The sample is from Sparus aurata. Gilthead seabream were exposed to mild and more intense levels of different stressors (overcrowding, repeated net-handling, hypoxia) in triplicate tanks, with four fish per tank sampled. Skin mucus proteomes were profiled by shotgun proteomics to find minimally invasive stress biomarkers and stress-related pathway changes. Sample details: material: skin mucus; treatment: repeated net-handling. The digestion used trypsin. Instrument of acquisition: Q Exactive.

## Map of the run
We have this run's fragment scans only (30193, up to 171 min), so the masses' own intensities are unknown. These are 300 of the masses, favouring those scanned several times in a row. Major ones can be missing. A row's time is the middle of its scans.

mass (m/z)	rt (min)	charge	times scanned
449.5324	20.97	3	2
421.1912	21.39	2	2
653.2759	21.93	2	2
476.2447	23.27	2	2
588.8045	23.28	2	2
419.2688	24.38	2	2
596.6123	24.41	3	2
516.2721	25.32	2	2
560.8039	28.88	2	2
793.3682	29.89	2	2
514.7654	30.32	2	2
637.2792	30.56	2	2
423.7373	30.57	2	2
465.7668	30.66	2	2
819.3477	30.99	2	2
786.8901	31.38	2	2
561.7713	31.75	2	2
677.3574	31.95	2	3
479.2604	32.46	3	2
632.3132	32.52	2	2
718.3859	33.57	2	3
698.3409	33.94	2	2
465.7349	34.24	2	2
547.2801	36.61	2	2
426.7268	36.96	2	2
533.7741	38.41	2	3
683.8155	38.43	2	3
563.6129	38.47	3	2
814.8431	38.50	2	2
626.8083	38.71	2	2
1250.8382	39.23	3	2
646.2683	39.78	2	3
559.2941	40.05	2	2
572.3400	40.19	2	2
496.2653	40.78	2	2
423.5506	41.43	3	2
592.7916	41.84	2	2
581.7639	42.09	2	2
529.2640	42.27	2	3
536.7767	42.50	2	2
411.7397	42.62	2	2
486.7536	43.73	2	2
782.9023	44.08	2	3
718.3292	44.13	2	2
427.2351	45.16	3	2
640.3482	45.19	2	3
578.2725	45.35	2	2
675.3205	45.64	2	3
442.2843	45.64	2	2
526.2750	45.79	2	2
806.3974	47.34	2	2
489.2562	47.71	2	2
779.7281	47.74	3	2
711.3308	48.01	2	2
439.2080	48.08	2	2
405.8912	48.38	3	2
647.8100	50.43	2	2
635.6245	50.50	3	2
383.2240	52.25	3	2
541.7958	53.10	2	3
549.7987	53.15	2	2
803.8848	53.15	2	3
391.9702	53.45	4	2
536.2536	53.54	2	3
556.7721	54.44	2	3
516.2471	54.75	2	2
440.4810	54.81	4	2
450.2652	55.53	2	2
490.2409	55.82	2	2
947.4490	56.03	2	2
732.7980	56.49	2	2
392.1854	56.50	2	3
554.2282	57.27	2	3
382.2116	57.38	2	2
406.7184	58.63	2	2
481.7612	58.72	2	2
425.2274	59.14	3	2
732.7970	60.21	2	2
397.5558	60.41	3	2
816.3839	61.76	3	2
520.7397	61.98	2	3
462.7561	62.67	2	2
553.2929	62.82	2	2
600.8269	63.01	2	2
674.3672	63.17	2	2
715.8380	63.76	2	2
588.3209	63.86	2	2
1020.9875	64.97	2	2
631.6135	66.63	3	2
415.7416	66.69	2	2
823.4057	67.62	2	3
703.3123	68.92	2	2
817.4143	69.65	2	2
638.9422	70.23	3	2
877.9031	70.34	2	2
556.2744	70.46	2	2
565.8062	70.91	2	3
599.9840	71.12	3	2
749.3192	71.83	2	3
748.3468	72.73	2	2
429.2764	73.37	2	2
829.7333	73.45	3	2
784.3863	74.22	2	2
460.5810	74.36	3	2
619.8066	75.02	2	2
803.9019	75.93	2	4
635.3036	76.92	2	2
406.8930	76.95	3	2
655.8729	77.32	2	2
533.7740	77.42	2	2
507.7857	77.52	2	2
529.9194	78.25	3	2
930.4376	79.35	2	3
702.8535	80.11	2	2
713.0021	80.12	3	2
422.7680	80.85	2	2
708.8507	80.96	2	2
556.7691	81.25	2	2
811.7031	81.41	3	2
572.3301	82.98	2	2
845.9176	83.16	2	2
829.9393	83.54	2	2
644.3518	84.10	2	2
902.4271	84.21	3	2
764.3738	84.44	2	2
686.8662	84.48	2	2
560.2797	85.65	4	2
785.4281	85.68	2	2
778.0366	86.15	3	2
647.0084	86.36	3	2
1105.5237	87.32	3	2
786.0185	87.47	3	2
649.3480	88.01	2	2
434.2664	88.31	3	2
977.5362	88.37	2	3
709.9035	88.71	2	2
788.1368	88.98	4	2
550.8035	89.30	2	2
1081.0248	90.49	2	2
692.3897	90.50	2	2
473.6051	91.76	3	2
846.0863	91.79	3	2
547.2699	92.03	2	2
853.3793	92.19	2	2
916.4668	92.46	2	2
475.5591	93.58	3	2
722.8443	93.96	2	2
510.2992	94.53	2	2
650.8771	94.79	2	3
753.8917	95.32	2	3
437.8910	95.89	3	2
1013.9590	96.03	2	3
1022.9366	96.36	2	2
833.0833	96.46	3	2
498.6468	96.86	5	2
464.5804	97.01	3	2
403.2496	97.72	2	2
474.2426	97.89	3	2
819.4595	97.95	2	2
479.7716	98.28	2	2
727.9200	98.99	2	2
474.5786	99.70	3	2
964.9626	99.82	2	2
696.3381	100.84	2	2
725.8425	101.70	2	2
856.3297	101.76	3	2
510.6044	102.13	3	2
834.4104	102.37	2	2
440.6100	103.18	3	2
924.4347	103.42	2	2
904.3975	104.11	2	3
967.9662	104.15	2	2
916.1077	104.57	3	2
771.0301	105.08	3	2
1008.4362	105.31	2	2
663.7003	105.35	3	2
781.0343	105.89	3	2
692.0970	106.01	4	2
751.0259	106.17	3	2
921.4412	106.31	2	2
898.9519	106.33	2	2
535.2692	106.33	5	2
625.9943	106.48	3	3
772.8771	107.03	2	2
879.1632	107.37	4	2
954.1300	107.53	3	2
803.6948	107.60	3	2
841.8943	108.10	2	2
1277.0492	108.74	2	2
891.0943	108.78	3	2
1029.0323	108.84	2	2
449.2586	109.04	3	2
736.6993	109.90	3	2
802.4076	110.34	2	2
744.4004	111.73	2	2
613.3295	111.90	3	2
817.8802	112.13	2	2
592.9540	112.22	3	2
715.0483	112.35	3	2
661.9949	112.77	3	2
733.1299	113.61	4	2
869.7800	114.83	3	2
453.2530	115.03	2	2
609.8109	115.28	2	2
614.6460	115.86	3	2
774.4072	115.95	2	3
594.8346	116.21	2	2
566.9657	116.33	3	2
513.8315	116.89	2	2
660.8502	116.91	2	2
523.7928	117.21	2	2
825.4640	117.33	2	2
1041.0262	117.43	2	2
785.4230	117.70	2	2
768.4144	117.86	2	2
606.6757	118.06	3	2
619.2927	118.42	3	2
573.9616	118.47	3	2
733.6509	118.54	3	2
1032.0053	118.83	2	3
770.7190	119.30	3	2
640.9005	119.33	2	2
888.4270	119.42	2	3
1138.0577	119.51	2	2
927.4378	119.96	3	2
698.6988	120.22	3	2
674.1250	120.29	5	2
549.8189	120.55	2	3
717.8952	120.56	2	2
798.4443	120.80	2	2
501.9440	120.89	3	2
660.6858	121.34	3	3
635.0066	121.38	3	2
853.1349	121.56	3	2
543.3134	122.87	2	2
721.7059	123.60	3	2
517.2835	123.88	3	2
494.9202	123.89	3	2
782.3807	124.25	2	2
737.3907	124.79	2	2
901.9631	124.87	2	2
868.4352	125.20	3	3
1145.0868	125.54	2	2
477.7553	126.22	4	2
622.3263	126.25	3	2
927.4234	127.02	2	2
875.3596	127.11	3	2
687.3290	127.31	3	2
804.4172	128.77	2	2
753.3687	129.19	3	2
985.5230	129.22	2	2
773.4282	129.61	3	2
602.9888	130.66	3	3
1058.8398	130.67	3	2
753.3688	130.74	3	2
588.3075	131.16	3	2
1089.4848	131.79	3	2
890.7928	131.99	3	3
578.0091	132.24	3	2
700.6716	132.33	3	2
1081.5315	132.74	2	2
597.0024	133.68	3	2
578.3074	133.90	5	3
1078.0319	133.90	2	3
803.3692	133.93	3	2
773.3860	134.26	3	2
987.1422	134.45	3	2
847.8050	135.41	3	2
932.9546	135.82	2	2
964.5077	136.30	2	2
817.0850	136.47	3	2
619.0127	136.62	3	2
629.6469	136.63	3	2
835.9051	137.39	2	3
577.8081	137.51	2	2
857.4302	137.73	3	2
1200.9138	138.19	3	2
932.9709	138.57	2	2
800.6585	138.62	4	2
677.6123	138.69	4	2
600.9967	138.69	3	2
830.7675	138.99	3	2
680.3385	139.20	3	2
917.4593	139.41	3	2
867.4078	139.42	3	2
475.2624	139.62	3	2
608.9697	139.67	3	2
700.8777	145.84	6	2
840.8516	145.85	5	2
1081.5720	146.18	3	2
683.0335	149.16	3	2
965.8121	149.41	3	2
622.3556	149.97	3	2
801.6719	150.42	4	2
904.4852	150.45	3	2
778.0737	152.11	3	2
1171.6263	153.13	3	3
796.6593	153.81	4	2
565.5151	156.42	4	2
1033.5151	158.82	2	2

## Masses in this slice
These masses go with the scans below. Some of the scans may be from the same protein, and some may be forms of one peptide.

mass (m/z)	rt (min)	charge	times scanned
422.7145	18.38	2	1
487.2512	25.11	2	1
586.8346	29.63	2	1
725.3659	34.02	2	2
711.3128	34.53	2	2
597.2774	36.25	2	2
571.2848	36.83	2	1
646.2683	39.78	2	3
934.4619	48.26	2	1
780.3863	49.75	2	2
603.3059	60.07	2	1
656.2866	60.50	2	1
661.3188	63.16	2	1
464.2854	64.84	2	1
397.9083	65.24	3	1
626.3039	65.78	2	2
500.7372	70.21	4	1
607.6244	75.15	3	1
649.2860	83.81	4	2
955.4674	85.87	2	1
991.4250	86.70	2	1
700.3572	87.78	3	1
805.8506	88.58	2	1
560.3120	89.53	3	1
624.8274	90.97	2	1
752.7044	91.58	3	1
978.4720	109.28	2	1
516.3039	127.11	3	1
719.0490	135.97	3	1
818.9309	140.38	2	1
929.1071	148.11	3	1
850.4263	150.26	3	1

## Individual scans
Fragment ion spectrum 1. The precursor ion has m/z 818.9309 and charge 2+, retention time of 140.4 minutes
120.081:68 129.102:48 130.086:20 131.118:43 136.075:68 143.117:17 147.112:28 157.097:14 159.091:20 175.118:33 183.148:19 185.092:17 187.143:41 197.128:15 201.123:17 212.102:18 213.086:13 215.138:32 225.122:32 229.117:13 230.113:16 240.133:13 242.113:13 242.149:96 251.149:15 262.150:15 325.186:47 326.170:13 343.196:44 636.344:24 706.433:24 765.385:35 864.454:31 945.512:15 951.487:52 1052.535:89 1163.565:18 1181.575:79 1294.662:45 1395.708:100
Matched peaks:
m/z 175.12: y1 +R
m/z 262.15: y2 +S
m/z 636.34: y5 +NFL
m/z 765.39: y6 +E
m/z 864.45: y7 +V
m/z 951.49: y8 +S
m/z 1052.54: y9 +T
m/z 1181.58: y10 +E
m/z 1294.66: y11 +L
m/z 1395.71: y12 +T
m/z 242.15: b2 +IQ
m/z 343.20: b3 +T
m/z 1163.57: y10-H2O
m/z 225.12: b2-NH3
m/z 325.19: b3-H2O
m/z 326.17: b3-NH3
m/z 187.14: TL-CO internal
m/z 197.13: TL-H2O internal
m/z 201.12: LS internal
m/z 212.10: QT-H2O internal
m/z 215.14: TL internal
m/z 229.12: VE internal
m/z 230.11: QT internal
m/z 120.08: immonium F
First choice: IQTLETSVENFLSR
Confidence: very high, 99%
Alternative assignments: nothing close
Source protein: TBC1 domain family member 4 (TBC1D4, A0A671UY36)

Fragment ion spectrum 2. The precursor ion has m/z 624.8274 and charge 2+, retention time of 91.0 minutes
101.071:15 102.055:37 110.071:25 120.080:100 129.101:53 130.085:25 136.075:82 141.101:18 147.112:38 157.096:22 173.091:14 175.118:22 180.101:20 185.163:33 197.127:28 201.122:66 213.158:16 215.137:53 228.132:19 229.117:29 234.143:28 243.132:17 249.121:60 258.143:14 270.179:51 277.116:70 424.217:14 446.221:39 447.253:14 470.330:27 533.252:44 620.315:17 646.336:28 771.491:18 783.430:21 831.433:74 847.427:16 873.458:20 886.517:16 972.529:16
Matched peaks:
m/z 147.11: y1 +K
m/z 234.14: y2 +S
m/z 446.22: y4 +PD
m/z 533.25: y5 +S
m/z 646.34: y6 +I
m/z 873.46: y8 +NL
m/z 972.53: y9 +V
m/z 277.12: b2 +FE
m/z 129.10: y1-H2O
m/z 130.09: y1-NH3
m/z 249.12: a2
m/z 102.06: immonium E
m/z 120.08: immonium F
First choice: FEVNLISPDSK
Confidence: very high, 99%
Alternative assignments: nothing close
Source protein: TBC1 domain family member 4 (TBC1D4, A0A671UY36)

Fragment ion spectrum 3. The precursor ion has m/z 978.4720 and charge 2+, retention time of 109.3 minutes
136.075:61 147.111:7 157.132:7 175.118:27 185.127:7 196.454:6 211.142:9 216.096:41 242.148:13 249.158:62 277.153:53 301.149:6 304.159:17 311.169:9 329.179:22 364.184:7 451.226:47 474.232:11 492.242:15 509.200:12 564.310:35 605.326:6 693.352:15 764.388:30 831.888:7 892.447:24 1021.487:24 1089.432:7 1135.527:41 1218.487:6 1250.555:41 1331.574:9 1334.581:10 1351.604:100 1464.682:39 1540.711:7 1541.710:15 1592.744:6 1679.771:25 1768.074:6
Matched peaks:
m/z 175.12: y1 +R
m/z 304.16: y2 +E
m/z 451.23: y3 +F
m/z 564.31: y4 +I
m/z 693.35: y5 +E
m/z 764.39: y6 +A
m/z 892.45: y7 +Q
m/z 1021.49: y8 +E
m/z 1135.53: y9 +N
m/z 1250.56: y10 +D
m/z 1351.60: y11 +T
m/z 1464.68: y12 +L
m/z 1592.74: y13 +Q
m/z 1679.77: y14 +S
m/z 277.15: b2 +YL
m/z 364.18: b3 +S
m/z 492.24: b4 +Q
m/z 605.33: b5 +L
m/z 1334.58: y11-NH3
m/z 474.23: b4-H2O
m/z 249.16: a2
m/z 216.10: SQ internal
m/z 242.15: QL internal
m/z 311.17: LSQ-H2O internal
m/z 329.18: LSQ internal
m/z 136.08: immonium Y
First choice: YLSQLTDNEQAEIFER
Confidence: very high, 99%
Alternative assignments: nothing close
Source protein: TBC1 domain family member 4 (TBC1D4, A0A671UY36)

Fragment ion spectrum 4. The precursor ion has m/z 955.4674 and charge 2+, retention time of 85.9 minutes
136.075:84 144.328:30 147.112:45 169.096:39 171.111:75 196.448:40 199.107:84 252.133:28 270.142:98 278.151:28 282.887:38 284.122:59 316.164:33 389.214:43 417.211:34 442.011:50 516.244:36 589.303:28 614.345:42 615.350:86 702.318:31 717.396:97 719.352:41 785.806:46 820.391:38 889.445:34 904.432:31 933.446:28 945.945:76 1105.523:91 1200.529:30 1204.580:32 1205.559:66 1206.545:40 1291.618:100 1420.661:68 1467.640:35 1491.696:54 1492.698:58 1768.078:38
Matched peaks:
m/z 147.11: y1 +K
m/z 717.40: y5
m/z 889.45: y7 +GD
m/z 1105.52: y9 +SE
m/z 1204.58: y10 +V
m/z 1291.62: y11 +S
m/z 1420.66: y12 +E
m/z 1491.70: y13 +A
m/z 199.11: b2 +TP
m/z 270.14: b3 +A
m/z 417.21: b4 +F
m/z 702.32: y12-NH3²⁺
m/z 252.13: b3-H2O
m/z 171.11: a2
m/z 389.21: a4
m/z 945.95: precursor-NH3²⁺
m/z 169.10: PA internal
m/z 316.16: PAF internal
m/z 516.24: PAFAE internal
m/z 1492.70: y13 isotope
First choice: TPAFAESVSEGDVRWEK with an M+2 precursor
Confidence: very high, 99%
Alternative assignments: nothing close
Source protein: Dihydrolipoyllysine-residue succinyltransferase component of 2-oxoglutarate dehydrogenase complex, mitochondrial (DLST, A0A671V2Q1)

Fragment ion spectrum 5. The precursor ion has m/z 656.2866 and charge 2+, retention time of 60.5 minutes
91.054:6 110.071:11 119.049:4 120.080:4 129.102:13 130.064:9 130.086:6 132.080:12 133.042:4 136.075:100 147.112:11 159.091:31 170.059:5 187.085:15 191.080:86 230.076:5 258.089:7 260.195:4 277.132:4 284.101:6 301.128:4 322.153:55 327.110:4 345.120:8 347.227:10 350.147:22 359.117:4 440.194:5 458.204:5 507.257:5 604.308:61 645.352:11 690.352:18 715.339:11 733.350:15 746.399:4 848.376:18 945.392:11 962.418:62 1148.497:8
Matched peaks:
m/z 147.11: y1 +K
m/z 260.20: y2 +L
m/z 347.23: y3 +S
m/z 507.26: y4 +C[Carbamidomethyl]
m/z 604.31: y5 +P
m/z 733.35: y6 +E
m/z 848.38: y7 +D
m/z 962.42: y8 +N
m/z 1148.50: y9 +W
m/z 350.15: b2 +YW
m/z 129.10: y1-H2O
m/z 130.09: y1-NH3
m/z 715.34: y6-H2O
m/z 945.39: y8-NH3
m/z 322.15: a2
m/z 230.08: ND internal
m/z 258.09: PC[Carbamidomethyl] internal
m/z 301.13: WN internal
m/z 327.11: PC[Carbamidomethyl]S-H2O internal
m/z 345.12: PC[Carbamidomethyl]S internal
m/z 359.12: NDE internal
m/z 458.20: PC[Carbamidomethyl]SL internal
m/z 133.04: immonium C(cam)
m/z 136.08: immonium Y
m/z 159.09: immonium W
First choice: YWNDEPC[Carbamidomethyl]SLK
Confidence: very high, 99%
Alternative assignments: nothing close
Source protein: Galactose-specific lectin nattectin-like (LOC115585363, A0A671YZV5)

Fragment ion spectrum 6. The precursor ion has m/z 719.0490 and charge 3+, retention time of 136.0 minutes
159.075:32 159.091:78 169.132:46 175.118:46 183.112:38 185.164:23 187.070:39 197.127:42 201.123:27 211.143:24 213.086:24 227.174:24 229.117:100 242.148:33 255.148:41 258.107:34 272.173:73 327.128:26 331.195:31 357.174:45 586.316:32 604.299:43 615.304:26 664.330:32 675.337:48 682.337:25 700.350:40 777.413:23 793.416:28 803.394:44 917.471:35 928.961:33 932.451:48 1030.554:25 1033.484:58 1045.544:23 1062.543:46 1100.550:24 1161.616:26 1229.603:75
Matched peaks:
m/z 175.12: y1 +R
m/z 604.30: y5
m/z 675.34: y6 +A
m/z 803.39: y7 +Q
m/z 1033.48: y9 +TE
m/z 1229.60: y11 +PV
m/z 615.30: y11²⁺
m/z 187.07: b2 +DA
m/z 700.35: b7
m/z 682.34: b7-H2O
m/z 159.08: a2
First choice: DAETGLLILPVTEQAAQTER
Confidence: high, 90%
Alternative assignments: nothing close
Source protein: Plectin (pleca, A0A671YRC3)

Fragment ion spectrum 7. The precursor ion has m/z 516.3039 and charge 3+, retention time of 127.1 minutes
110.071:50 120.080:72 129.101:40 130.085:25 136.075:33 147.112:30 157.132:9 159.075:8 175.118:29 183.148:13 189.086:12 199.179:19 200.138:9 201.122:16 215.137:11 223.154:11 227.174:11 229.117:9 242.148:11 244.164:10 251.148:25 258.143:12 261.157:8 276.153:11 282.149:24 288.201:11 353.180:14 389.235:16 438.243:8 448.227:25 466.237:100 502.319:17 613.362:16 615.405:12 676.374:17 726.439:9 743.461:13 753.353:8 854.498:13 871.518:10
Matched peaks:
m/z 147.11: y1 +K
m/z 276.15: y2 +E
m/z 389.24: y3 +L
m/z 502.32: y4 +L
m/z 615.41: y5 +L
m/z 743.46: y6 +Q
m/z 871.52: y7 +Q
m/z 251.15: b2 +HL
m/z 466.24: b5 +GSA
m/z 282.15: b6²⁺ +P
m/z 676.37: b7 +L
m/z 129.10: y1-H2O
m/z 130.09: y1-NH3
m/z 258.14: y2-H2O
m/z 726.44: y6-NH3
m/z 854.50: y7-NH3
m/z 448.23: b5-H2O
m/z 223.15: a2
m/z 438.24: a5
m/z 159.08: SA internal
m/z 199.18: LL-CO internal
m/z 227.17: LL internal
m/z 242.15: LQ internal
m/z 110.07: immonium H
First choice: HLGSAPLQQLLLEK
Confidence: very high, 99%
Alternative assignments: nothing close
Source protein: Poly [ADP-ribose] polymerase (parp4, A0A671Z2W0)

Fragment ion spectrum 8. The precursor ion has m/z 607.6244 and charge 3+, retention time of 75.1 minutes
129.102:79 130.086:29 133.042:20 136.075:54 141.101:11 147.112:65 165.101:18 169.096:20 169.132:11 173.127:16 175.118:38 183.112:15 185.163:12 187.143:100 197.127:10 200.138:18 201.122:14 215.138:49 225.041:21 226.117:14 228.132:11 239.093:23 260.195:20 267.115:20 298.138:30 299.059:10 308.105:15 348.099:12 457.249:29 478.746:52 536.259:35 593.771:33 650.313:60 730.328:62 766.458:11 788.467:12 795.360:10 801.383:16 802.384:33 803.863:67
Matched peaks:
m/z 175.12: y1 +R
m/z 478.75: y8²⁺
m/z 536.26: y9²⁺ +D
m/z 593.77: y10²⁺ +D
m/z 650.31: y11²⁺ +L
m/z 730.33: y12²⁺ +C[Carbamidomethyl]
m/z 803.86: y13²⁺ +F
m/z 215.14: b2 +TL
m/z 197.13: b2-H2O
m/z 187.14: a2
m/z 226.12: QP internal
m/z 308.11: FC[Carbamidomethyl] internal
m/z 133.04: immonium C(cam)
First choice: TLFC[Carbamidomethyl]LDDSSQPRPER
Confidence: very high, 99%
Alternative assignments: nothing close
Source protein: Poly [ADP-ribose] polymerase (parp4, A0A671Z2W0)

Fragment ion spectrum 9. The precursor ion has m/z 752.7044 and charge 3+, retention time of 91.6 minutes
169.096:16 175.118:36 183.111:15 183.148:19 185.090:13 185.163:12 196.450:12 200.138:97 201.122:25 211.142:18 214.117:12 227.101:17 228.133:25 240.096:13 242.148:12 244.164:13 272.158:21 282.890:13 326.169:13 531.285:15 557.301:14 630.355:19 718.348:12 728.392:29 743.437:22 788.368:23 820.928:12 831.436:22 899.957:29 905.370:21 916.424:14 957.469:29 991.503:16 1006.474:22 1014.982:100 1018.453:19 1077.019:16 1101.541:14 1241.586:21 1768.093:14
Matched peaks:
m/z 175.12: y1 +R
m/z 531.29: y5
m/z 630.36: y6 +V
m/z 743.44: y7 +L
m/z 820.93: y15²⁺
m/z 899.96: y17²⁺ +GT
m/z 957.47: y18²⁺ +D
m/z 1014.98: y19²⁺ +D
m/z 228.13: b2 +NI
m/z 1006.47: y19-NH3²⁺
m/z 200.14: a2
m/z 242.15: AGI internal
First choice: NIDDGTADRPYSHALVAGIDR
Confidence: high, 90%
Alternative assignments: nothing close
Source protein: 60S ribosomal protein L27 (RPL27, A0A671X2M2)

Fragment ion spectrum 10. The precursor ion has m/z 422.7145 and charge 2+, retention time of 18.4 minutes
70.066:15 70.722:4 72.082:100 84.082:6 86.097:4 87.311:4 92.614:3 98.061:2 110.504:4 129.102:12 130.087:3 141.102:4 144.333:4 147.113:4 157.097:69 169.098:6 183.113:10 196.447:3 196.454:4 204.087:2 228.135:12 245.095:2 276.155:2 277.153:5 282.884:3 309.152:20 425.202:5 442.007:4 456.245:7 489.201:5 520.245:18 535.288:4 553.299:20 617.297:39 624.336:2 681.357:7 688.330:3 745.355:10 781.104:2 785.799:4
Matched peaks:
m/z 147.11: y1 +K
m/z 276.16: y2 +E
m/z 520.25: y4 +PM[Oxidation]
m/z 617.30: y5 +P
m/z 309.15: y5²⁺
m/z 688.33: y6 +A
m/z 745.36: y7 +G
m/z 157.10: b2 +VG
m/z 228.14: b3 +A
m/z 130.09: y1-NH3
m/z 456.25: y4-CH4SO
m/z 553.30: y5-CH4SO
m/z 277.15: y5-CH4SO²⁺
m/z 624.34: y6-CH4SO
m/z 681.36: y7-CH4SO
m/z 129.10: a2
m/z 141.10: AP-CO internal
m/z 169.10: AP internal
m/z 245.10: PM[Oxidation] internal
m/z 70.07: immonium P
m/z 72.08: immonium V
m/z 84.08: immonium K-NH3
First choice: VGAPPM[Oxidation]EK
Confidence: very high, 99%
Alternative assignments: nothing close
Source protein: Trifunctional enzyme subunit beta, mitochondrial (HADHB, A0A671VLM2)

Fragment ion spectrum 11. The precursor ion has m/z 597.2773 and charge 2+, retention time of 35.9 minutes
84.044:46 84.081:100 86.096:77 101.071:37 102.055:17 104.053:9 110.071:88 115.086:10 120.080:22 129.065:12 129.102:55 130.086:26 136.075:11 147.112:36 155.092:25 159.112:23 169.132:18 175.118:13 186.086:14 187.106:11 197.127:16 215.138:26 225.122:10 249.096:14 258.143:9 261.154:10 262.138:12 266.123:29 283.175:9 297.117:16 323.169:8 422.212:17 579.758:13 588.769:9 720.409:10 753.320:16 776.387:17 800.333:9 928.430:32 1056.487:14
Matched peaks:
m/z 147.11: y1 +K
m/z 261.15: y2 +N
m/z 186.09: b2 +QG
m/z 129.10: y1-H2O
m/z 130.09: y1-NH3
m/z 297.12: b3-NH3
m/z 101.07: a1
m/z 588.77: precursor-NH3²⁺
m/z 84.04: immonium E-H2O
m/z 84.08: immonium K-NH3
m/z 86.10: immonium L/I
m/z 102.06: immonium E
m/z 120.08: immonium F
First choice: QGQFDEDLNK
Confidence: high, 90%
Alternative assignments: nothing close
Source protein: Plectin (pleca, A0A671YRC3)

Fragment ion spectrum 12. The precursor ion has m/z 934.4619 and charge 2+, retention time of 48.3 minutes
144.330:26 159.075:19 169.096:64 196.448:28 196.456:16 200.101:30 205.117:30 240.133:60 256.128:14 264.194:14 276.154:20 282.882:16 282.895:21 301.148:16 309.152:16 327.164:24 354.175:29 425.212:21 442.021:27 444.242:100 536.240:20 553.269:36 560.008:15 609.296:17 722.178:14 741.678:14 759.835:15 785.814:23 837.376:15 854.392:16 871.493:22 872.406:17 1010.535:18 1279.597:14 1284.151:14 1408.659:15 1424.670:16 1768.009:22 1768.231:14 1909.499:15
Matched peaks:
m/z 205.12: y2 +SV
m/z 276.15: y3 +A
m/z 444.24: y5 +PA
m/z 200.10: b2 +QA
m/z 301.15: b3 +T
m/z 872.41: b9
m/z 1424.67: b14
m/z 854.39: b9-H2O
m/z 240.13: PAA internal
m/z 327.16: PAAS internal
m/z 354.18: PQQ internal
m/z 425.21: PQQA internal
m/z 553.27: PQQAQ internal
First choice: QATPTTASNPQQAQPAASV
Confidence: high, 90%
Alternative assignments: nothing close
Source protein: Lysine-specific histone demethylase (KDM1A, A0A671V9X6)

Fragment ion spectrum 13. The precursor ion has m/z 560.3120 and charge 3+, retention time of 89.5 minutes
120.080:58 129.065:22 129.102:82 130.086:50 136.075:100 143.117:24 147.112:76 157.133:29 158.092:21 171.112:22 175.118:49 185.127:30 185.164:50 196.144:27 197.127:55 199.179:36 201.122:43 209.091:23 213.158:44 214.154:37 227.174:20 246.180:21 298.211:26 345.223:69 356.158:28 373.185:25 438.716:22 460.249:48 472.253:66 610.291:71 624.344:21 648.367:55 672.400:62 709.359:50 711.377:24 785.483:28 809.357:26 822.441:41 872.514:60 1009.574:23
Matched peaks:
m/z 175.12: y1 +R
m/z 345.22: y3 +LG
m/z 460.25: y4 +D
m/z 672.40: y6 +LV
m/z 785.48: y7 +I
m/z 872.51: y8 +S
m/z 1009.57: y9 +H
m/z 158.09: y1-NH3
m/z 624.34: y11-H2O²⁺
m/z 438.72: b8-H2O²⁺
m/z 214.15: a2
First choice: QLTAQQHSILVDLGR
Confidence: very high, 99%
Alternative assignments: nothing close
Source protein: TBC1 domain family member 4 (TBC1D4, A0A671UY36)

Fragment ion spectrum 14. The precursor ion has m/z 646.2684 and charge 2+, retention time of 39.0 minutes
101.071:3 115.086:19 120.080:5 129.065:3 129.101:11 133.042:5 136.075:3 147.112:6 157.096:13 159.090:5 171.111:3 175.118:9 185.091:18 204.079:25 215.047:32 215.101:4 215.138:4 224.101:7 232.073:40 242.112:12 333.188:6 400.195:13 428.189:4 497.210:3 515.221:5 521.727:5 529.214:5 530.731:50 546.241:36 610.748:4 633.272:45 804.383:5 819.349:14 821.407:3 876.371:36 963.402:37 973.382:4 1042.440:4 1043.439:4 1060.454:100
Matched peaks:
m/z 175.12: y1 +R
m/z 546.24: y5
m/z 633.27: y6 +S
m/z 819.35: y7 +W
m/z 876.37: y8 +G
m/z 963.40: y9 +S
m/z 1060.45: y10 +P
m/z 530.73: y10²⁺
m/z 610.75: y11²⁺ +C[Carbamidomethyl]
m/z 232.07: b2 +AC[Carbamidomethyl]
m/z 529.21: y5-NH3
m/z 1042.44: y10-H2O
m/z 521.73: y10-H2O²⁺
m/z 204.08: a2
m/z 157.10: PS-CO internal
m/z 185.09: PS internal
m/z 224.10: PSG-H2O internal
m/z 242.11: PSG internal
m/z 428.19: PSGW internal
m/z 515.22: PSGWS internal
m/z 133.04: immonium C(cam)
m/z 159.09: immonium W
m/z 1043.44: y10-H2O isotope
First choice: AC[Carbamidomethyl]PSGWSPC[Carbamidomethyl]GGR
Confidence: very high, 99%
Alternative assignments: nothing close
Source protein: Galactose-specific lectin nattectin-like (LOC115585363, A0A671YZV5)

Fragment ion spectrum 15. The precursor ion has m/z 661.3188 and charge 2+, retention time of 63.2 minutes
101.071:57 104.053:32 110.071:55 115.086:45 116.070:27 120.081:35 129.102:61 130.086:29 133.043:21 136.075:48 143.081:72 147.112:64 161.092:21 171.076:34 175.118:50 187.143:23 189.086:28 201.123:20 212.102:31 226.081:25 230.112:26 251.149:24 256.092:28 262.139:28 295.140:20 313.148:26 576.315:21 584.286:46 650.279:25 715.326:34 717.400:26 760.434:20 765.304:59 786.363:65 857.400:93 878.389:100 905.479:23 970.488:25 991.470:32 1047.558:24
Matched peaks:
m/z 147.11: y1 +K
m/z 262.14: y2 +D
m/z 650.28: y5 +DC[Carbamidomethyl]I
m/z 765.30: y6 +D
m/z 878.39: y7 +I
m/z 991.47: y8 +L
m/z 143.08: b2 +AA
m/z 230.11: b3 +S
m/z 129.10: y1-H2O
m/z 130.09: y1-NH3
m/z 212.10: b3-H2O
m/z 313.15: b4-H2O
m/z 115.09: a2
m/z 133.04: immonium C(cam)
First choice: AASTLIDDC[Carbamidomethyl]IDK
Confidence: very high, 99%
Alternative assignments: nothing close
Source protein: TBC1 domain family member 4 (TBC1D4, A0A671UY36)

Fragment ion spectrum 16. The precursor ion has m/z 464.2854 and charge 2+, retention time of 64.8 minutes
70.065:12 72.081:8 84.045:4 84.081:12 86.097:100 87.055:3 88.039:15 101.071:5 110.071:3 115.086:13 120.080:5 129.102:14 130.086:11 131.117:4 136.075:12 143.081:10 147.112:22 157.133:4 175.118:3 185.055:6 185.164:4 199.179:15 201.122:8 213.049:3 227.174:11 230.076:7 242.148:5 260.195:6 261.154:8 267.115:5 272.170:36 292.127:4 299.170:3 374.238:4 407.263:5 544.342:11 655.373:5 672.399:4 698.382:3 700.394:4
Matched peaks:
m/z 147.11: y1 +K
m/z 261.15: y2 +N
m/z 374.24: y3 +L
m/z 544.34: y5 +GL
m/z 672.40: y6 +Q
m/z 143.08: b2 +AA
m/z 129.10: y1-H2O
m/z 130.09: y1-NH3
m/z 655.37: y6-NH3
m/z 115.09: a2
m/z 199.18: LL-CO internal
m/z 227.17: LL internal
m/z 242.15: LQ internal
m/z 299.17: LQG internal
m/z 84.05: immonium Q-NH3
m/z 84.08: immonium K-NH3
m/z 86.10: immonium L/I
m/z 87.06: immonium N
m/z 101.07: immonium Q
First choice: AALQGLLNK
Confidence: very high, 99%
Alternative assignments: nothing close
Source protein: Trifunctional enzyme subunit beta, mitochondrial (HADHB, A0A671VLM2)

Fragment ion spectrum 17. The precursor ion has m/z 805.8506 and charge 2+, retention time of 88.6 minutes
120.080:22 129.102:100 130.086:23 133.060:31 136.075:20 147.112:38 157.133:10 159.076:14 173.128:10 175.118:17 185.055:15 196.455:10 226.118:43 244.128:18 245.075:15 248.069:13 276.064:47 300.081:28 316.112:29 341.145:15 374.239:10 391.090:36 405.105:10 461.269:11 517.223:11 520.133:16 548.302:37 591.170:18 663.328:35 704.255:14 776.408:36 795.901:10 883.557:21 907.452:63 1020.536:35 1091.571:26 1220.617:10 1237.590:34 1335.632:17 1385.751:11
Matched peaks:
m/z 147.11: y1 +K
m/z 374.24: y3 +NI
m/z 461.27: y4 +S
m/z 548.30: y5 +S
m/z 663.33: y6 +D
m/z 776.41: y7 +I
m/z 907.45: y8 +M
m/z 1020.54: y9 +L
m/z 1091.57: y10 +A
m/z 1220.62: y11 +E
m/z 1335.63: y12 +D
m/z 276.06: b2 +DC[Carbamidomethyl]
m/z 391.09: b3 +D
m/z 520.13: b4 +E
m/z 591.17: b5 +A
m/z 704.26: b6 +L
m/z 129.10: y1-H2O
m/z 130.09: y1-NH3
m/z 248.07: a2
m/z 245.08: DE internal
m/z 316.11: DEA internal
m/z 405.11: C[Carbamidomethyl]DE internal
First choice: DC[Carbamidomethyl]DEALMIDSSNIK
Confidence: high, 90%
Alternative assignments: nothing close
Source protein: Translocase of outer mitochondrial membrane 34 (tomm34, A0A671URR4)

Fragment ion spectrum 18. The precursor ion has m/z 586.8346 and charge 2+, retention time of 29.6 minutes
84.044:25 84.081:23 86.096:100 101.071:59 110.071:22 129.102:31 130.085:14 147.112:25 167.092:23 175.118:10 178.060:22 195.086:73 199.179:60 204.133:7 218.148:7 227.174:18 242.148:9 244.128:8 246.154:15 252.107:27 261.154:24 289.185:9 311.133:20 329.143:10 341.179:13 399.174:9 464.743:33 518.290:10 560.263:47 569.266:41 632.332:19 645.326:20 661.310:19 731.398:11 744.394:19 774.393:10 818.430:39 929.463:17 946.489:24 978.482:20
Matched peaks:
m/z 147.11: y1 +K
m/z 218.15: y2 +A
m/z 289.19: y3 +A
m/z 518.29: y5 +TQ
m/z 632.33: y6 +N
m/z 731.40: y7 +V
m/z 818.43: y8 +S
m/z 946.49: y9 +Q
m/z 227.17: b2 +LL
m/z 129.10: y1-H2O
m/z 130.09: y1-NH3
m/z 929.46: y9-NH3
m/z 464.74: y9-H2O²⁺
m/z 199.18: a2
m/z 84.04: immonium Q-NH3
m/z 84.08: immonium K-NH3
m/z 86.10: immonium L/I
m/z 101.07: immonium Q
First choice: LLQSVNTQAAK
Confidence: very high, 99%
Alternative assignments: nothing close
Source protein: GTP-binding protein 1 (GTPBP1, A0A671U4U4)
Likely co-fragmented peptide: GHGFITPSDGGK (2+, m/z 586.79): b2 195.09, y2 204.13, b3 252.11, y3 261.15, b4 399.17, y6 560.26, y7 661.31, y8 774.39, y10 978.48

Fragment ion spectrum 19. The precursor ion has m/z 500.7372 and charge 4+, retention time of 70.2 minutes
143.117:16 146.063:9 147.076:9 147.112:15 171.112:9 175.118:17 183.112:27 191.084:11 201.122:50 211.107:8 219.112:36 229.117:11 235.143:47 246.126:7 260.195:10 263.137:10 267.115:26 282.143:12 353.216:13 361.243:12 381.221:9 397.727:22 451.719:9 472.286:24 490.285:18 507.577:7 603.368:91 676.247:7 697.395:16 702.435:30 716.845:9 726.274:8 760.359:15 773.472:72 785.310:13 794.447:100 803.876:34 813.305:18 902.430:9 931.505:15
Matched peaks:
m/z 175.12: y1 +R
m/z 472.29: y4 +PTV
m/z 697.40: y6 +PQ
m/z 794.45: y7 +P
m/z 397.73: y7²⁺
m/z 931.51: y8 +H
m/z 716.85: y12²⁺
m/z 760.36: y13²⁺ +S
m/z 803.88: y14²⁺ +S
m/z 263.14: b2 +VY
m/z 235.14: a2
First choice: VYMSSGFC[Carbamidomethyl]HHPPQPTVR
Confidence: very high, 99%
Alternative assignments: nothing close
Source protein: Bryoporin-like (LOC115574957, A0A671XS76)

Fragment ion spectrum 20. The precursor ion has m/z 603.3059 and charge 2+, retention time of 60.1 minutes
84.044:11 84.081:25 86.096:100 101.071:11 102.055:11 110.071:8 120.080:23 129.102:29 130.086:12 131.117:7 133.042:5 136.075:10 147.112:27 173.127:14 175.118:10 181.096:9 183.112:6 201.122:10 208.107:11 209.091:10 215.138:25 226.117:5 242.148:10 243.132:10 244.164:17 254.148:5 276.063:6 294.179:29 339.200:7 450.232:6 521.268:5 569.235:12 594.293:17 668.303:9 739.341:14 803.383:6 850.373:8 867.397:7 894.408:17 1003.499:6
Matched peaks:
m/z 147.11: y1 +K
m/z 294.18: y2 +F
m/z 569.24: y4 +C[Carbamidomethyl]D
m/z 668.30: y5 +V
m/z 739.34: y6 +A
m/z 867.40: y7 +Q
m/z 226.12: b2 +QP
m/z 339.20: b3 +I
m/z 129.10: y1-H2O
m/z 130.09: y1-NH3
m/z 850.37: y7-NH3
m/z 208.11: b2-H2O
m/z 209.09: b2-NH3
m/z 450.23: b4-NH3
m/z 521.27: b5-NH3
m/z 894.41: b8-H2O
m/z 101.07: a1
m/z 594.29: precursor-H2O²⁺
m/z 242.15: IQ internal
m/z 276.06: C[Carbamidomethyl]D internal
m/z 84.04: immonium Q-NH3
m/z 84.08: immonium K-NH3
m/z 86.10: immonium L/I
m/z 120.08: immonium F
m/z 133.04: immonium C(cam)
First choice: QPIQAVC[Carbamidomethyl]DFK
Confidence: high, 90%
Alternative assignments: nothing close
Source protein: Plectin (pleca, A0A671YRC3)

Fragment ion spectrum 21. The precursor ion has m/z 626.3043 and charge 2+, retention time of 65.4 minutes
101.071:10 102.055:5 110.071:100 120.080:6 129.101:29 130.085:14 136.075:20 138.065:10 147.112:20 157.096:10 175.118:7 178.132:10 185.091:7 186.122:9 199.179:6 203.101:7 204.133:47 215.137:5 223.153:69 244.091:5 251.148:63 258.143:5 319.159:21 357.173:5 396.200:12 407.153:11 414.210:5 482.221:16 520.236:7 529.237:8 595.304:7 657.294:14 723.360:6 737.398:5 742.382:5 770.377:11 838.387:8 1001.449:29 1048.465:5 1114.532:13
Matched peaks:
m/z 147.11: y1 +K
m/z 204.13: y2 +G
m/z 319.16: y3 +D
m/z 482.22: y4 +Y
m/z 595.30: y5 +L
m/z 723.36: y6 +Q
m/z 838.39: y7 +D
m/z 1001.45: y8 +Y
m/z 1114.53: y9 +L
m/z 251.15: b2 +HL
m/z 414.21: b3 +Y
m/z 529.24: b4 +D
m/z 657.29: b5 +Q
m/z 770.38: b6 +L
m/z 1048.47: b8 +YD
m/z 129.10: y1-H2O
m/z 130.09: y1-NH3
m/z 186.12: y2-H2O
m/z 396.20: b3-H2O
m/z 223.15: a2
m/z 742.38: a6
m/z 244.09: DQ internal
m/z 357.17: DQL internal
m/z 407.15: YDQ internal
m/z 520.24: LYDQ internal
m/z 101.07: immonium Q
m/z 110.07: immonium H
m/z 136.08: immonium Y
First choice: HLYDQLYDGK
Confidence: very high, 99%
Alternative assignments: nothing close
Source protein: Bryoporin-like (LOC115574957, A0A671XS76)

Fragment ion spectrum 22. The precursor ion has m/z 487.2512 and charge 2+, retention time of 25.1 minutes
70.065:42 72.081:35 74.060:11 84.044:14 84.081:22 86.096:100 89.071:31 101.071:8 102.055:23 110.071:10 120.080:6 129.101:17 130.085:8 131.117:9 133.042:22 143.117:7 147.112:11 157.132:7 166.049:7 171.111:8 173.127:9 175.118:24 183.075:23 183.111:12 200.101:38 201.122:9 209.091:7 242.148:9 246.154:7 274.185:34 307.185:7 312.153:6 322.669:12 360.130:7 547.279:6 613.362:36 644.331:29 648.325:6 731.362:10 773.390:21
Matched peaks:
m/z 175.12: y1 +R
m/z 274.19: y2 +V
m/z 547.28: y5 +TGD
m/z 644.33: y6 +P
m/z 322.67: y6²⁺
m/z 201.12: b2 +LS
m/z 183.11: b2-H2O
m/z 312.15: b3-H2O
m/z 173.13: a2
m/z 70.07: immonium P
m/z 72.08: immonium V
m/z 74.06: immonium T
m/z 84.04: immonium E-H2O
m/z 86.10: immonium L/I
m/z 102.06: immonium E
First choice: LSEPTGDVR
Confidence: very high, 99%
Alternative assignments: nothing close
Source protein: Plectin (pleca, A0A671YRC3)

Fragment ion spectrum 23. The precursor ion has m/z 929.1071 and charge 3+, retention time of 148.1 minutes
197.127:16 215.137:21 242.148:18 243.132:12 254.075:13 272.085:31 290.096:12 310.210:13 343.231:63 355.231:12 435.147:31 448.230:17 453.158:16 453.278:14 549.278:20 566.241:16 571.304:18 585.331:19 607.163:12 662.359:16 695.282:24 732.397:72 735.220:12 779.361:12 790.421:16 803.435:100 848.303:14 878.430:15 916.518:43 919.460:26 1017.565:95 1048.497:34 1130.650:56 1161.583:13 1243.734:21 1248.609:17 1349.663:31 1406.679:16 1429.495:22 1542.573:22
Matched peaks:
m/z 343.23: y3 +PVK
m/z 585.33: y5 +NQ
m/z 732.40: y6 +F
m/z 803.44: y7 +A
m/z 916.52: y8 +I
m/z 1017.57: y9 +T
m/z 1130.65: y10 +I
m/z 1243.73: y11 +L
m/z 1248.61: y21²⁺
m/z 290.10: b3 +DSS
m/z 453.16: b4 +Y
m/z 566.24: b5 +L
m/z 695.28: b6 +E
m/z 1429.50: b12
m/z 1542.57: b13 +L
m/z 453.28: y4-H2O
m/z 272.09: b3-H2O
m/z 435.15: b4-H2O
m/z 197.13: PV internal
m/z 215.14: IT internal
m/z 242.15: QL internal
m/z 243.13: LE internal
m/z 355.23: QLL internal
First choice: DSSYLESDC[Carbamidomethyl]DEQLLITIAFNQPVK
Confidence: high, 90%
Alternative assignments: nothing close
Source protein: Thioredoxin-like 1 (TXNL1, A0A671V7N9)

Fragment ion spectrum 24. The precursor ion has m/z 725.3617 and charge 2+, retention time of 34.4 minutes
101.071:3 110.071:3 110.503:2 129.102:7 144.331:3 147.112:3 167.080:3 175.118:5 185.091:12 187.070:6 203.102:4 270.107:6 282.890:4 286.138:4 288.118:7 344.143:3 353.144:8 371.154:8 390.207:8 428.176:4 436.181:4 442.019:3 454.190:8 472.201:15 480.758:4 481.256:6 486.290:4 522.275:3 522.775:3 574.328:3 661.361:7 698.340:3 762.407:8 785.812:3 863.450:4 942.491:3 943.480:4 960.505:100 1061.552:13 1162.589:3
Matched peaks:
m/z 175.12: y1 +R
m/z 390.21: y4 +SAG
m/z 574.33: y6 +AI
m/z 661.36: y7 +S
m/z 762.41: y8 +T
m/z 863.45: y9 +T
m/z 960.51: y10 +P
m/z 480.76: y10²⁺
m/z 1061.55: y11 +T
m/z 187.07: b2 +AD
m/z 288.12: b3 +T
m/z 942.49: y10-H2O
m/z 943.48: y10-NH3
m/z 522.28: y11-H2O²⁺
m/z 270.11: b3-H2O
m/z 371.15: b4-H2O
m/z 472.20: b5-H2O
m/z 185.09: TT-H2O internal
m/z 203.10: TT internal
m/z 522.78: y11-H2O²⁺ isotope
First choice: ADTTTPTTSAISAGR
Confidence: very high, 99%
Alternative assignments: nothing close
Source protein: Bromodomain containing 3 (BRD3, A0A671TN89)

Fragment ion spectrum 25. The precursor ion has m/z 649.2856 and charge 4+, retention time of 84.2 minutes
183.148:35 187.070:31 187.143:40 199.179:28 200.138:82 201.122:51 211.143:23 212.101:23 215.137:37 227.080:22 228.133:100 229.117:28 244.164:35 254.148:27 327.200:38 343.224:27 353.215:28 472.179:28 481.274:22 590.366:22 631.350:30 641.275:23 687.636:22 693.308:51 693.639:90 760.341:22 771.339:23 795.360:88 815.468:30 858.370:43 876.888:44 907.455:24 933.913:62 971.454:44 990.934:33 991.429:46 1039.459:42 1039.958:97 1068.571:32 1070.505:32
Matched peaks:
m/z 795.36: y13²⁺
m/z 876.89: y14²⁺ +Y
m/z 933.91: y15²⁺ +N
m/z 990.93: y16²⁺ +N
m/z 1039.46: y17²⁺ +P
m/z 693.31: y17³⁺
m/z 693.64: y17³⁺ isotope
m/z 991.43: y16²⁺ isotope
m/z 1039.96: y17²⁺ isotope
First choice: WGSGEPNNYGGQREDC[Carbamidomethyl]THINFR
Confidence: low, 60%
Alternative assignments: none of these (low, 40%)
Source protein: Galactose-specific lectin nattectin-like (LOC115585363, A0A671YZV5), if the peptide is right

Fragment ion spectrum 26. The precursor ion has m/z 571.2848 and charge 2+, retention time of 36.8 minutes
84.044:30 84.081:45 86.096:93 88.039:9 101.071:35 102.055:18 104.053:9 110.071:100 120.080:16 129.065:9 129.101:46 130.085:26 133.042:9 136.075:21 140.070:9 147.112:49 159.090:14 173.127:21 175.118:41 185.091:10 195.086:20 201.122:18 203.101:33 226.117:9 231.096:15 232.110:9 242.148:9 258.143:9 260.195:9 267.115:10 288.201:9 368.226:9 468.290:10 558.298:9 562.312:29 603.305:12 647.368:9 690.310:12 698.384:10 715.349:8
Matched peaks:
m/z 147.11: y1 +K
m/z 231.10: b2 +TE
m/z 129.10: y1-H2O
m/z 130.09: y1-NH3
m/z 258.14: y2-NH3
m/z 203.10: a2
m/z 84.04: immonium E-H2O
m/z 84.08: immonium K-NH3
m/z 86.10: immonium L/I
m/z 101.07: immonium Q
m/z 102.06: immonium E
m/z 104.05: immonium M
m/z 136.08: immonium Y
First choice: TEQMYTIQK
Confidence: high, 90%
Alternative assignments: nothing close
Source protein: Rho guanine nucleotide exchange factor (GEF) 16 (ARHGEF16, A0A671TJD4)

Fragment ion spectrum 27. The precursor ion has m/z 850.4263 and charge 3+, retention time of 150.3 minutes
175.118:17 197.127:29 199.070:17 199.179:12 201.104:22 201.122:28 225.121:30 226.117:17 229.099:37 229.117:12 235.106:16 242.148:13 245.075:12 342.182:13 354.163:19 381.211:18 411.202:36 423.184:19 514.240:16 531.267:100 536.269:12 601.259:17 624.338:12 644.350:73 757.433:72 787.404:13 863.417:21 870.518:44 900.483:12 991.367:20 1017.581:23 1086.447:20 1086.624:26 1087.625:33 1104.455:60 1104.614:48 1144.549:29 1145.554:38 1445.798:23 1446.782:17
Matched peaks:
m/z 175.12: y1 +R
m/z 531.27: y4 +PMQ
m/z 644.35: y5 +L
m/z 757.43: y6 +I
m/z 870.52: y7 +L
m/z 1017.58: y8 +F
m/z 1104.61: y9 +S
m/z 1445.80: y12 +PMI
m/z 242.15: b2 +QI
m/z 991.37: b10
m/z 1104.46: b11 +L
m/z 514.24: y4-NH3
m/z 1145.55: y21-H2O²⁺
m/z 225.12: b2-NH3
m/z 354.16: b3-NH3
m/z 1086.45: b11-H2O
m/z 201.10: PM-CO internal
m/z 201.12: IS internal
m/z 229.10: PM internal
m/z 235.11: SF internal
m/z 342.18: LPM internal
First choice: QIEGSSDC[Carbamidomethyl]GGLPMISFLILPMQR
Confidence: high, 90%
Alternative assignments: nothing close
Source protein: Rho guanine nucleotide exchange factor (GEF) 16 (ARHGEF16, A0A671TJD4)

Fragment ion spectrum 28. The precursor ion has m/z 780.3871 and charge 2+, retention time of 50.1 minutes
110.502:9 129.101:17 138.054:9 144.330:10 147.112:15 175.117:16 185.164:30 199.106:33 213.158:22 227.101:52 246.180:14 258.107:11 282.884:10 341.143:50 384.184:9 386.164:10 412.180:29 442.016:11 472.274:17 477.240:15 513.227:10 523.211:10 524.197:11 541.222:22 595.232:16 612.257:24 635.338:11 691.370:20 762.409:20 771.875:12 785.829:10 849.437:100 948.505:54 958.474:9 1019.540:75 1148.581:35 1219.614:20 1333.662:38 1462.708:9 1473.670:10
Matched peaks:
m/z 175.12: y1 +R
m/z 477.24: y4 +STN
m/z 691.37: y6 +TL
m/z 762.41: y7 +A
m/z 849.44: y8 +S
m/z 948.51: y9 +V
m/z 1019.54: y10 +A
m/z 1148.58: y11 +E
m/z 1219.61: y12 +A
m/z 1333.66: y13 +N
m/z 1462.71: y14 +E
m/z 227.10: b2 +PE
m/z 341.14: b3 +N
m/z 412.18: b4 +A
m/z 541.22: b5 +E
m/z 612.26: b6 +A
m/z 523.21: b5-H2O
m/z 524.20: b5-NH3
m/z 595.23: b6-NH3
m/z 199.11: a2
m/z 384.18: a4
m/z 513.23: a5
m/z 771.88: precursor-NH3²⁺
m/z 386.16: NAEA internal
First choice: PENAEAVSATLSTNR
Confidence: very high, 99%
Alternative assignments: nothing close
Source protein: Bryoporin-like (LOC115574957, A0A671XS76)

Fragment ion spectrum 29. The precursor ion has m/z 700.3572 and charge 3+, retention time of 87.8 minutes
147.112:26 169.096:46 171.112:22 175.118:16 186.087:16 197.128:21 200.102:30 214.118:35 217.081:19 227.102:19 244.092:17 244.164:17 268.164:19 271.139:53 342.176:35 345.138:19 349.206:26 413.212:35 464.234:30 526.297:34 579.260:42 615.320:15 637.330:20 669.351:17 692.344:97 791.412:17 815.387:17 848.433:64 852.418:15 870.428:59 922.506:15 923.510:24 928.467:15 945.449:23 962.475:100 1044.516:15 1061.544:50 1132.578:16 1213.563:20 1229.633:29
Matched peaks:
m/z 147.11: y1 +K
m/z 349.21: y3 +TT
m/z 464.23: y4 +D
m/z 579.26: y5 +D
m/z 692.34: y6 +I
m/z 791.41: y7 +V
m/z 848.43: y8 +G
m/z 962.48: y9 +N
m/z 1061.54: y10 +V
m/z 1132.58: y11 +A
m/z 1229.63: y12 +P
m/z 615.32: y12²⁺
m/z 214.12: b3 +AAA
m/z 342.18: b4 +Q
m/z 413.21: b5 +A
m/z 526.30: b6 +L
m/z 870.43: b9 +TDQ
m/z 945.45: y9-NH3
m/z 1044.52: y10-NH3
m/z 852.42: b9-H2O
m/z 169.10: PA internal
m/z 171.11: AV internal
m/z 200.10: AQ internal
m/z 217.08: TD internal
m/z 244.09: DQ internal
m/z 268.16: PAV internal
m/z 271.14: AAQ internal
m/z 345.14: TDQ internal
First choice: AAAQALTDQPAVNGVIDDTTK
Confidence: very high, 99%
Alternative assignments: nothing close
Source protein: Dihydrolipoyllysine-residue succinyltransferase component of 2-oxoglutarate dehydrogenase complex, mitochondrial (DLST, A0A671V2Q1)

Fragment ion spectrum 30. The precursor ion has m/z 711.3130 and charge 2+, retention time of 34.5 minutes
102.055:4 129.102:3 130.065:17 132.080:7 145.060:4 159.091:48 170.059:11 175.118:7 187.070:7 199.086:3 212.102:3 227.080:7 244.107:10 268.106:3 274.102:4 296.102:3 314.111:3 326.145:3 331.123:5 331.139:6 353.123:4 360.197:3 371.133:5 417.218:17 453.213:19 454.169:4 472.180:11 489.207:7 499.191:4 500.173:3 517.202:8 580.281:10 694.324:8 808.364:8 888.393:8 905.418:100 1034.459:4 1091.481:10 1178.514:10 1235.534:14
Matched peaks:
m/z 175.12: y1 +R
m/z 360.20: y3 +GQ
m/z 417.22: y4 +G
m/z 580.28: y5 +Y
m/z 694.32: y6 +N
m/z 808.36: y7 +N
m/z 905.42: y8 +P
m/z 453.21: y8²⁺
m/z 1034.46: y9 +E
m/z 1091.48: y10 +G
m/z 1178.51: y11 +S
m/z 1235.53: y12 +G
m/z 244.11: b2 +WG
m/z 331.14: b3 +S
m/z 517.20: b5 +GE
m/z 888.39: y8-NH3
m/z 499.19: b5-H2O
m/z 489.21: a5
m/z 145.06: GS internal
m/z 187.07: GE internal
m/z 212.10: PN internal
m/z 274.10: SGE internal
m/z 326.15: PNN internal
m/z 331.12: GSGE internal
m/z 102.06: immonium E
m/z 159.09: immonium W
First choice: WGSGEPNNYGGQR
Confidence: very high, 99%
Alternative assignments: nothing close
Source protein: Galactose-specific lectin nattectin-like (LOC115585363, A0A671YZV5)

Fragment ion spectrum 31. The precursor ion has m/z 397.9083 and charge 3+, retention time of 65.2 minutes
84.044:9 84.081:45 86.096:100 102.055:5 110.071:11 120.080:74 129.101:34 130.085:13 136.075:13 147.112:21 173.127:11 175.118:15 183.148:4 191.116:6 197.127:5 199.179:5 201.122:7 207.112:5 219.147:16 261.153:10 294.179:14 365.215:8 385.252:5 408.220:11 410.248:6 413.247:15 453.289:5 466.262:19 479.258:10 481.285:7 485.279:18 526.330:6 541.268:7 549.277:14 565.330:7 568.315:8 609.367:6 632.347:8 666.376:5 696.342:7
Matched peaks:
m/z 147.11: y1 +K
m/z 294.18: y2 +F
m/z 365.22: y3 +A
m/z 466.26: y4 +T
m/z 565.33: y5 +V
m/z 666.38: y6 +T
m/z 413.25: b5
m/z 526.33: b6 +L
m/z 129.10: y1-H2O
m/z 130.09: y1-NH3
m/z 609.37: b7-H2O
m/z 385.25: a5
m/z 173.13: TV-CO internal
m/z 201.12: TV internal
m/z 84.08: immonium K-NH3
m/z 86.10: immonium L/I
m/z 120.08: immonium F
First choice: KVGGALTVTAFK
Confidence: very high, 99%
Alternative assignments: nothing close
Source protein: Alpha-2-HS-glycoprotein 2 (LOC115571884, A0A671UQD9)
Likely co-fragmented peptide: RPVGASFAFGGK (3+, m/z 398.55): y3 261.15, y4 408.22, b4 410.25, y5 479.26, b5 481.29, b6 568.32

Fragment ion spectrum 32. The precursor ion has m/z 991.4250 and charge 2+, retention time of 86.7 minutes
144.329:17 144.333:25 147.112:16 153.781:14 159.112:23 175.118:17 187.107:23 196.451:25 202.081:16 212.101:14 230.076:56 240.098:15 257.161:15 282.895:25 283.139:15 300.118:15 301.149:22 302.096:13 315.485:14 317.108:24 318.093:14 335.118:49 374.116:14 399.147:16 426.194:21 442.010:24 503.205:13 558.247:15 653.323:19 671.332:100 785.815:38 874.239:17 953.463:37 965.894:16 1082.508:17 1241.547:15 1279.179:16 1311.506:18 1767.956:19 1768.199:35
Matched peaks:
m/z 335.12: y3 +NDS
m/z 1311.51: y12
m/z 257.16: b2 +KQ
m/z 558.25: b5 +EGD
m/z 671.33: b6 +L
m/z 953.46: b9 +PNA
m/z 317.11: y3-H2O
m/z 318.09: y3-NH3
m/z 503.21: y5-H2O
m/z 426.19: b4-NH3
m/z 653.32: b6-H2O
m/z 283.14: PNA internal
m/z 301.15: SVN internal
m/z 302.10: EGD internal
First choice: KQEGDLPNAM[Oxidation]ETMSVNDS
Confidence: low, 45%
Alternative assignments: KQEGDLPNAMETM[Oxidation]SVNDS (low, 40%)
The site of the modification is ambiguous.
Source protein: Serine--tRNA ligase, cytoplasmic (SARS1, A0A671UBC4)

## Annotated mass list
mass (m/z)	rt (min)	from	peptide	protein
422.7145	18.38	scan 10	VGAPPM[Oxidation]EK	HADHB
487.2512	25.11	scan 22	LSEPTGDVR	pleca
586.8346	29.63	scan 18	LLQSVNTQAAK	GTPBP1
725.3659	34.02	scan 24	ADTTTPTTSAISAGR	BRD3
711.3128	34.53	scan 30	WGSGEPNNYGGQR	Galactose-specific lectin nattectin-like (A0A671YZV5)
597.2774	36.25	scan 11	QGQFDEDLNK	pleca
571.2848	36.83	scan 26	TEQMYTIQK	ARHGEF16
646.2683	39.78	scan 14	AC[Carbamidomethyl]PSGWSPC[Carbamidomethyl]GGR	Galactose-specific lectin nattectin-like (A0A671YZV5)
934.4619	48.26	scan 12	QATPTTASNPQQAQPAASV	KDM1A
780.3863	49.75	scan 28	PENAEAVSATLSTNR	Bryoporin-like (A0A671XS76)
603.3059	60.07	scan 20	QPIQAVC[Carbamidomethyl]DFK	pleca
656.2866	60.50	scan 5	YWNDEPC[Carbamidomethyl]SLK	Galactose-specific lectin nattectin-like (A0A671YZV5)
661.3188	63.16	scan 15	AASTLIDDC[Carbamidomethyl]IDK	TBC1D4
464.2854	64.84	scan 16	AALQGLLNK	HADHB
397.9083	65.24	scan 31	KVGGALTVTAFK	Alpha-2-HS-glycoprotein 2 (A0A671UQD9)
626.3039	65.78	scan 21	HLYDQLYDGK	Bryoporin-like (A0A671XS76)
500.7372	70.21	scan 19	VYMSSGFC[Carbamidomethyl]HHPPQPTVR	Bryoporin-like (A0A671XS76)
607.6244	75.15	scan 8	TLFC[Carbamidomethyl]LDDSSQPRPER	parp4
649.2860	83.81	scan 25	WGSGEPNNYGGQREDC[Carbamidomethyl]THINFR (uncertain)	Galactose-specific lectin nattectin-like (A0A671YZV5), if the peptide is right
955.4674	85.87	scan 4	TPAFAESVSEGDVRWEK with an M+2 precursor	DLST
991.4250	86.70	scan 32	KQEGDLPNAM[Oxidation]ETMSVNDS (site uncertain)	SARS1
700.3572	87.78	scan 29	AAAQALTDQPAVNGVIDDTTK	DLST
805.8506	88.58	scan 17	DC[Carbamidomethyl]DEALMIDSSNIK	tomm34
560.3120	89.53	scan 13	QLTAQQHSILVDLGR	TBC1D4
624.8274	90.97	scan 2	FEVNLISPDSK	TBC1D4
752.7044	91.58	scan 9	NIDDGTADRPYSHALVAGIDR	RPL27
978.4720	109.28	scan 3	YLSQLTDNEQAEIFER	TBC1D4
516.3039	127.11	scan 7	HLGSAPLQQLLLEK	parp4
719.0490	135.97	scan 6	DAETGLLILPVTEQAAQTER	pleca
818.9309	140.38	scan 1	IQTLETSVENFLSR	TBC1D4
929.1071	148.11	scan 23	DSSYLESDC[Carbamidomethyl]DEQLLITIAFNQPVK	TXNL1
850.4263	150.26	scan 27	QIEGSSDC[Carbamidomethyl]GGLPMISFLILPMQR	ARHGEF16

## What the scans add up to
- Scans 1, 2, 3, 13 and 15: 5 peptides of TBC1 domain family member 4 (TBC1D4, A0A671UY36). These scans cover residues 64-75, 217-227, 336-351, 743-757 and 1012-1025 of its 1082 residues.
- Scans 4 and 29: 2 peptides of Dihydrolipoyllysine-residue succinyltransferase component of 2-oxoglutarate dehydrogenase complex, mitochondrial (DLST, A0A671V2Q1). These scans cover residues 77-93 and 283-303 of its 449 residues.
- Scans 5, 14 and 30: 3 peptides of Galactose-specific lectin nattectin-like (LOC115585363, A0A671YZV5). These scans cover residues 46-57, 134-146 and 158-167 of its 176 residues. Scan 25 may belong here too.
- Scans 6, 11, 20 and 22: 4 peptides of Plectin (pleca, A0A671YRC3). These scans cover residues 997-1006, 3034-3043, 3076-3095 and 4036-4044 of its 4731 residues.
- Scans 7 and 8: 2 peptides of Poly [ADP-ribose] polymerase (parp4, A0A671Z2W0). These scans cover residues 265-278 and 1777-1791 of its 1856 residues.
- Scans 10 and 16: 2 peptides of Trifunctional enzyme subunit beta, mitochondrial (HADHB, A0A671VLM2). These scans cover residues 81-89 and 418-425 of its 483 residues.
- Scans 19, 21 and 28: 3 peptides of Bryoporin-like (LOC115574957, A0A671XS76). These scans cover residues 2-16, 36-52 and 122-131 of its 177 residues.
- Scans 26 and 27: 2 peptides of Rho guanine nucleotide exchange factor (GEF) 16 (ARHGEF16, A0A671TJD4). These scans cover residues 397-419 and 468-476 of its 699 residues.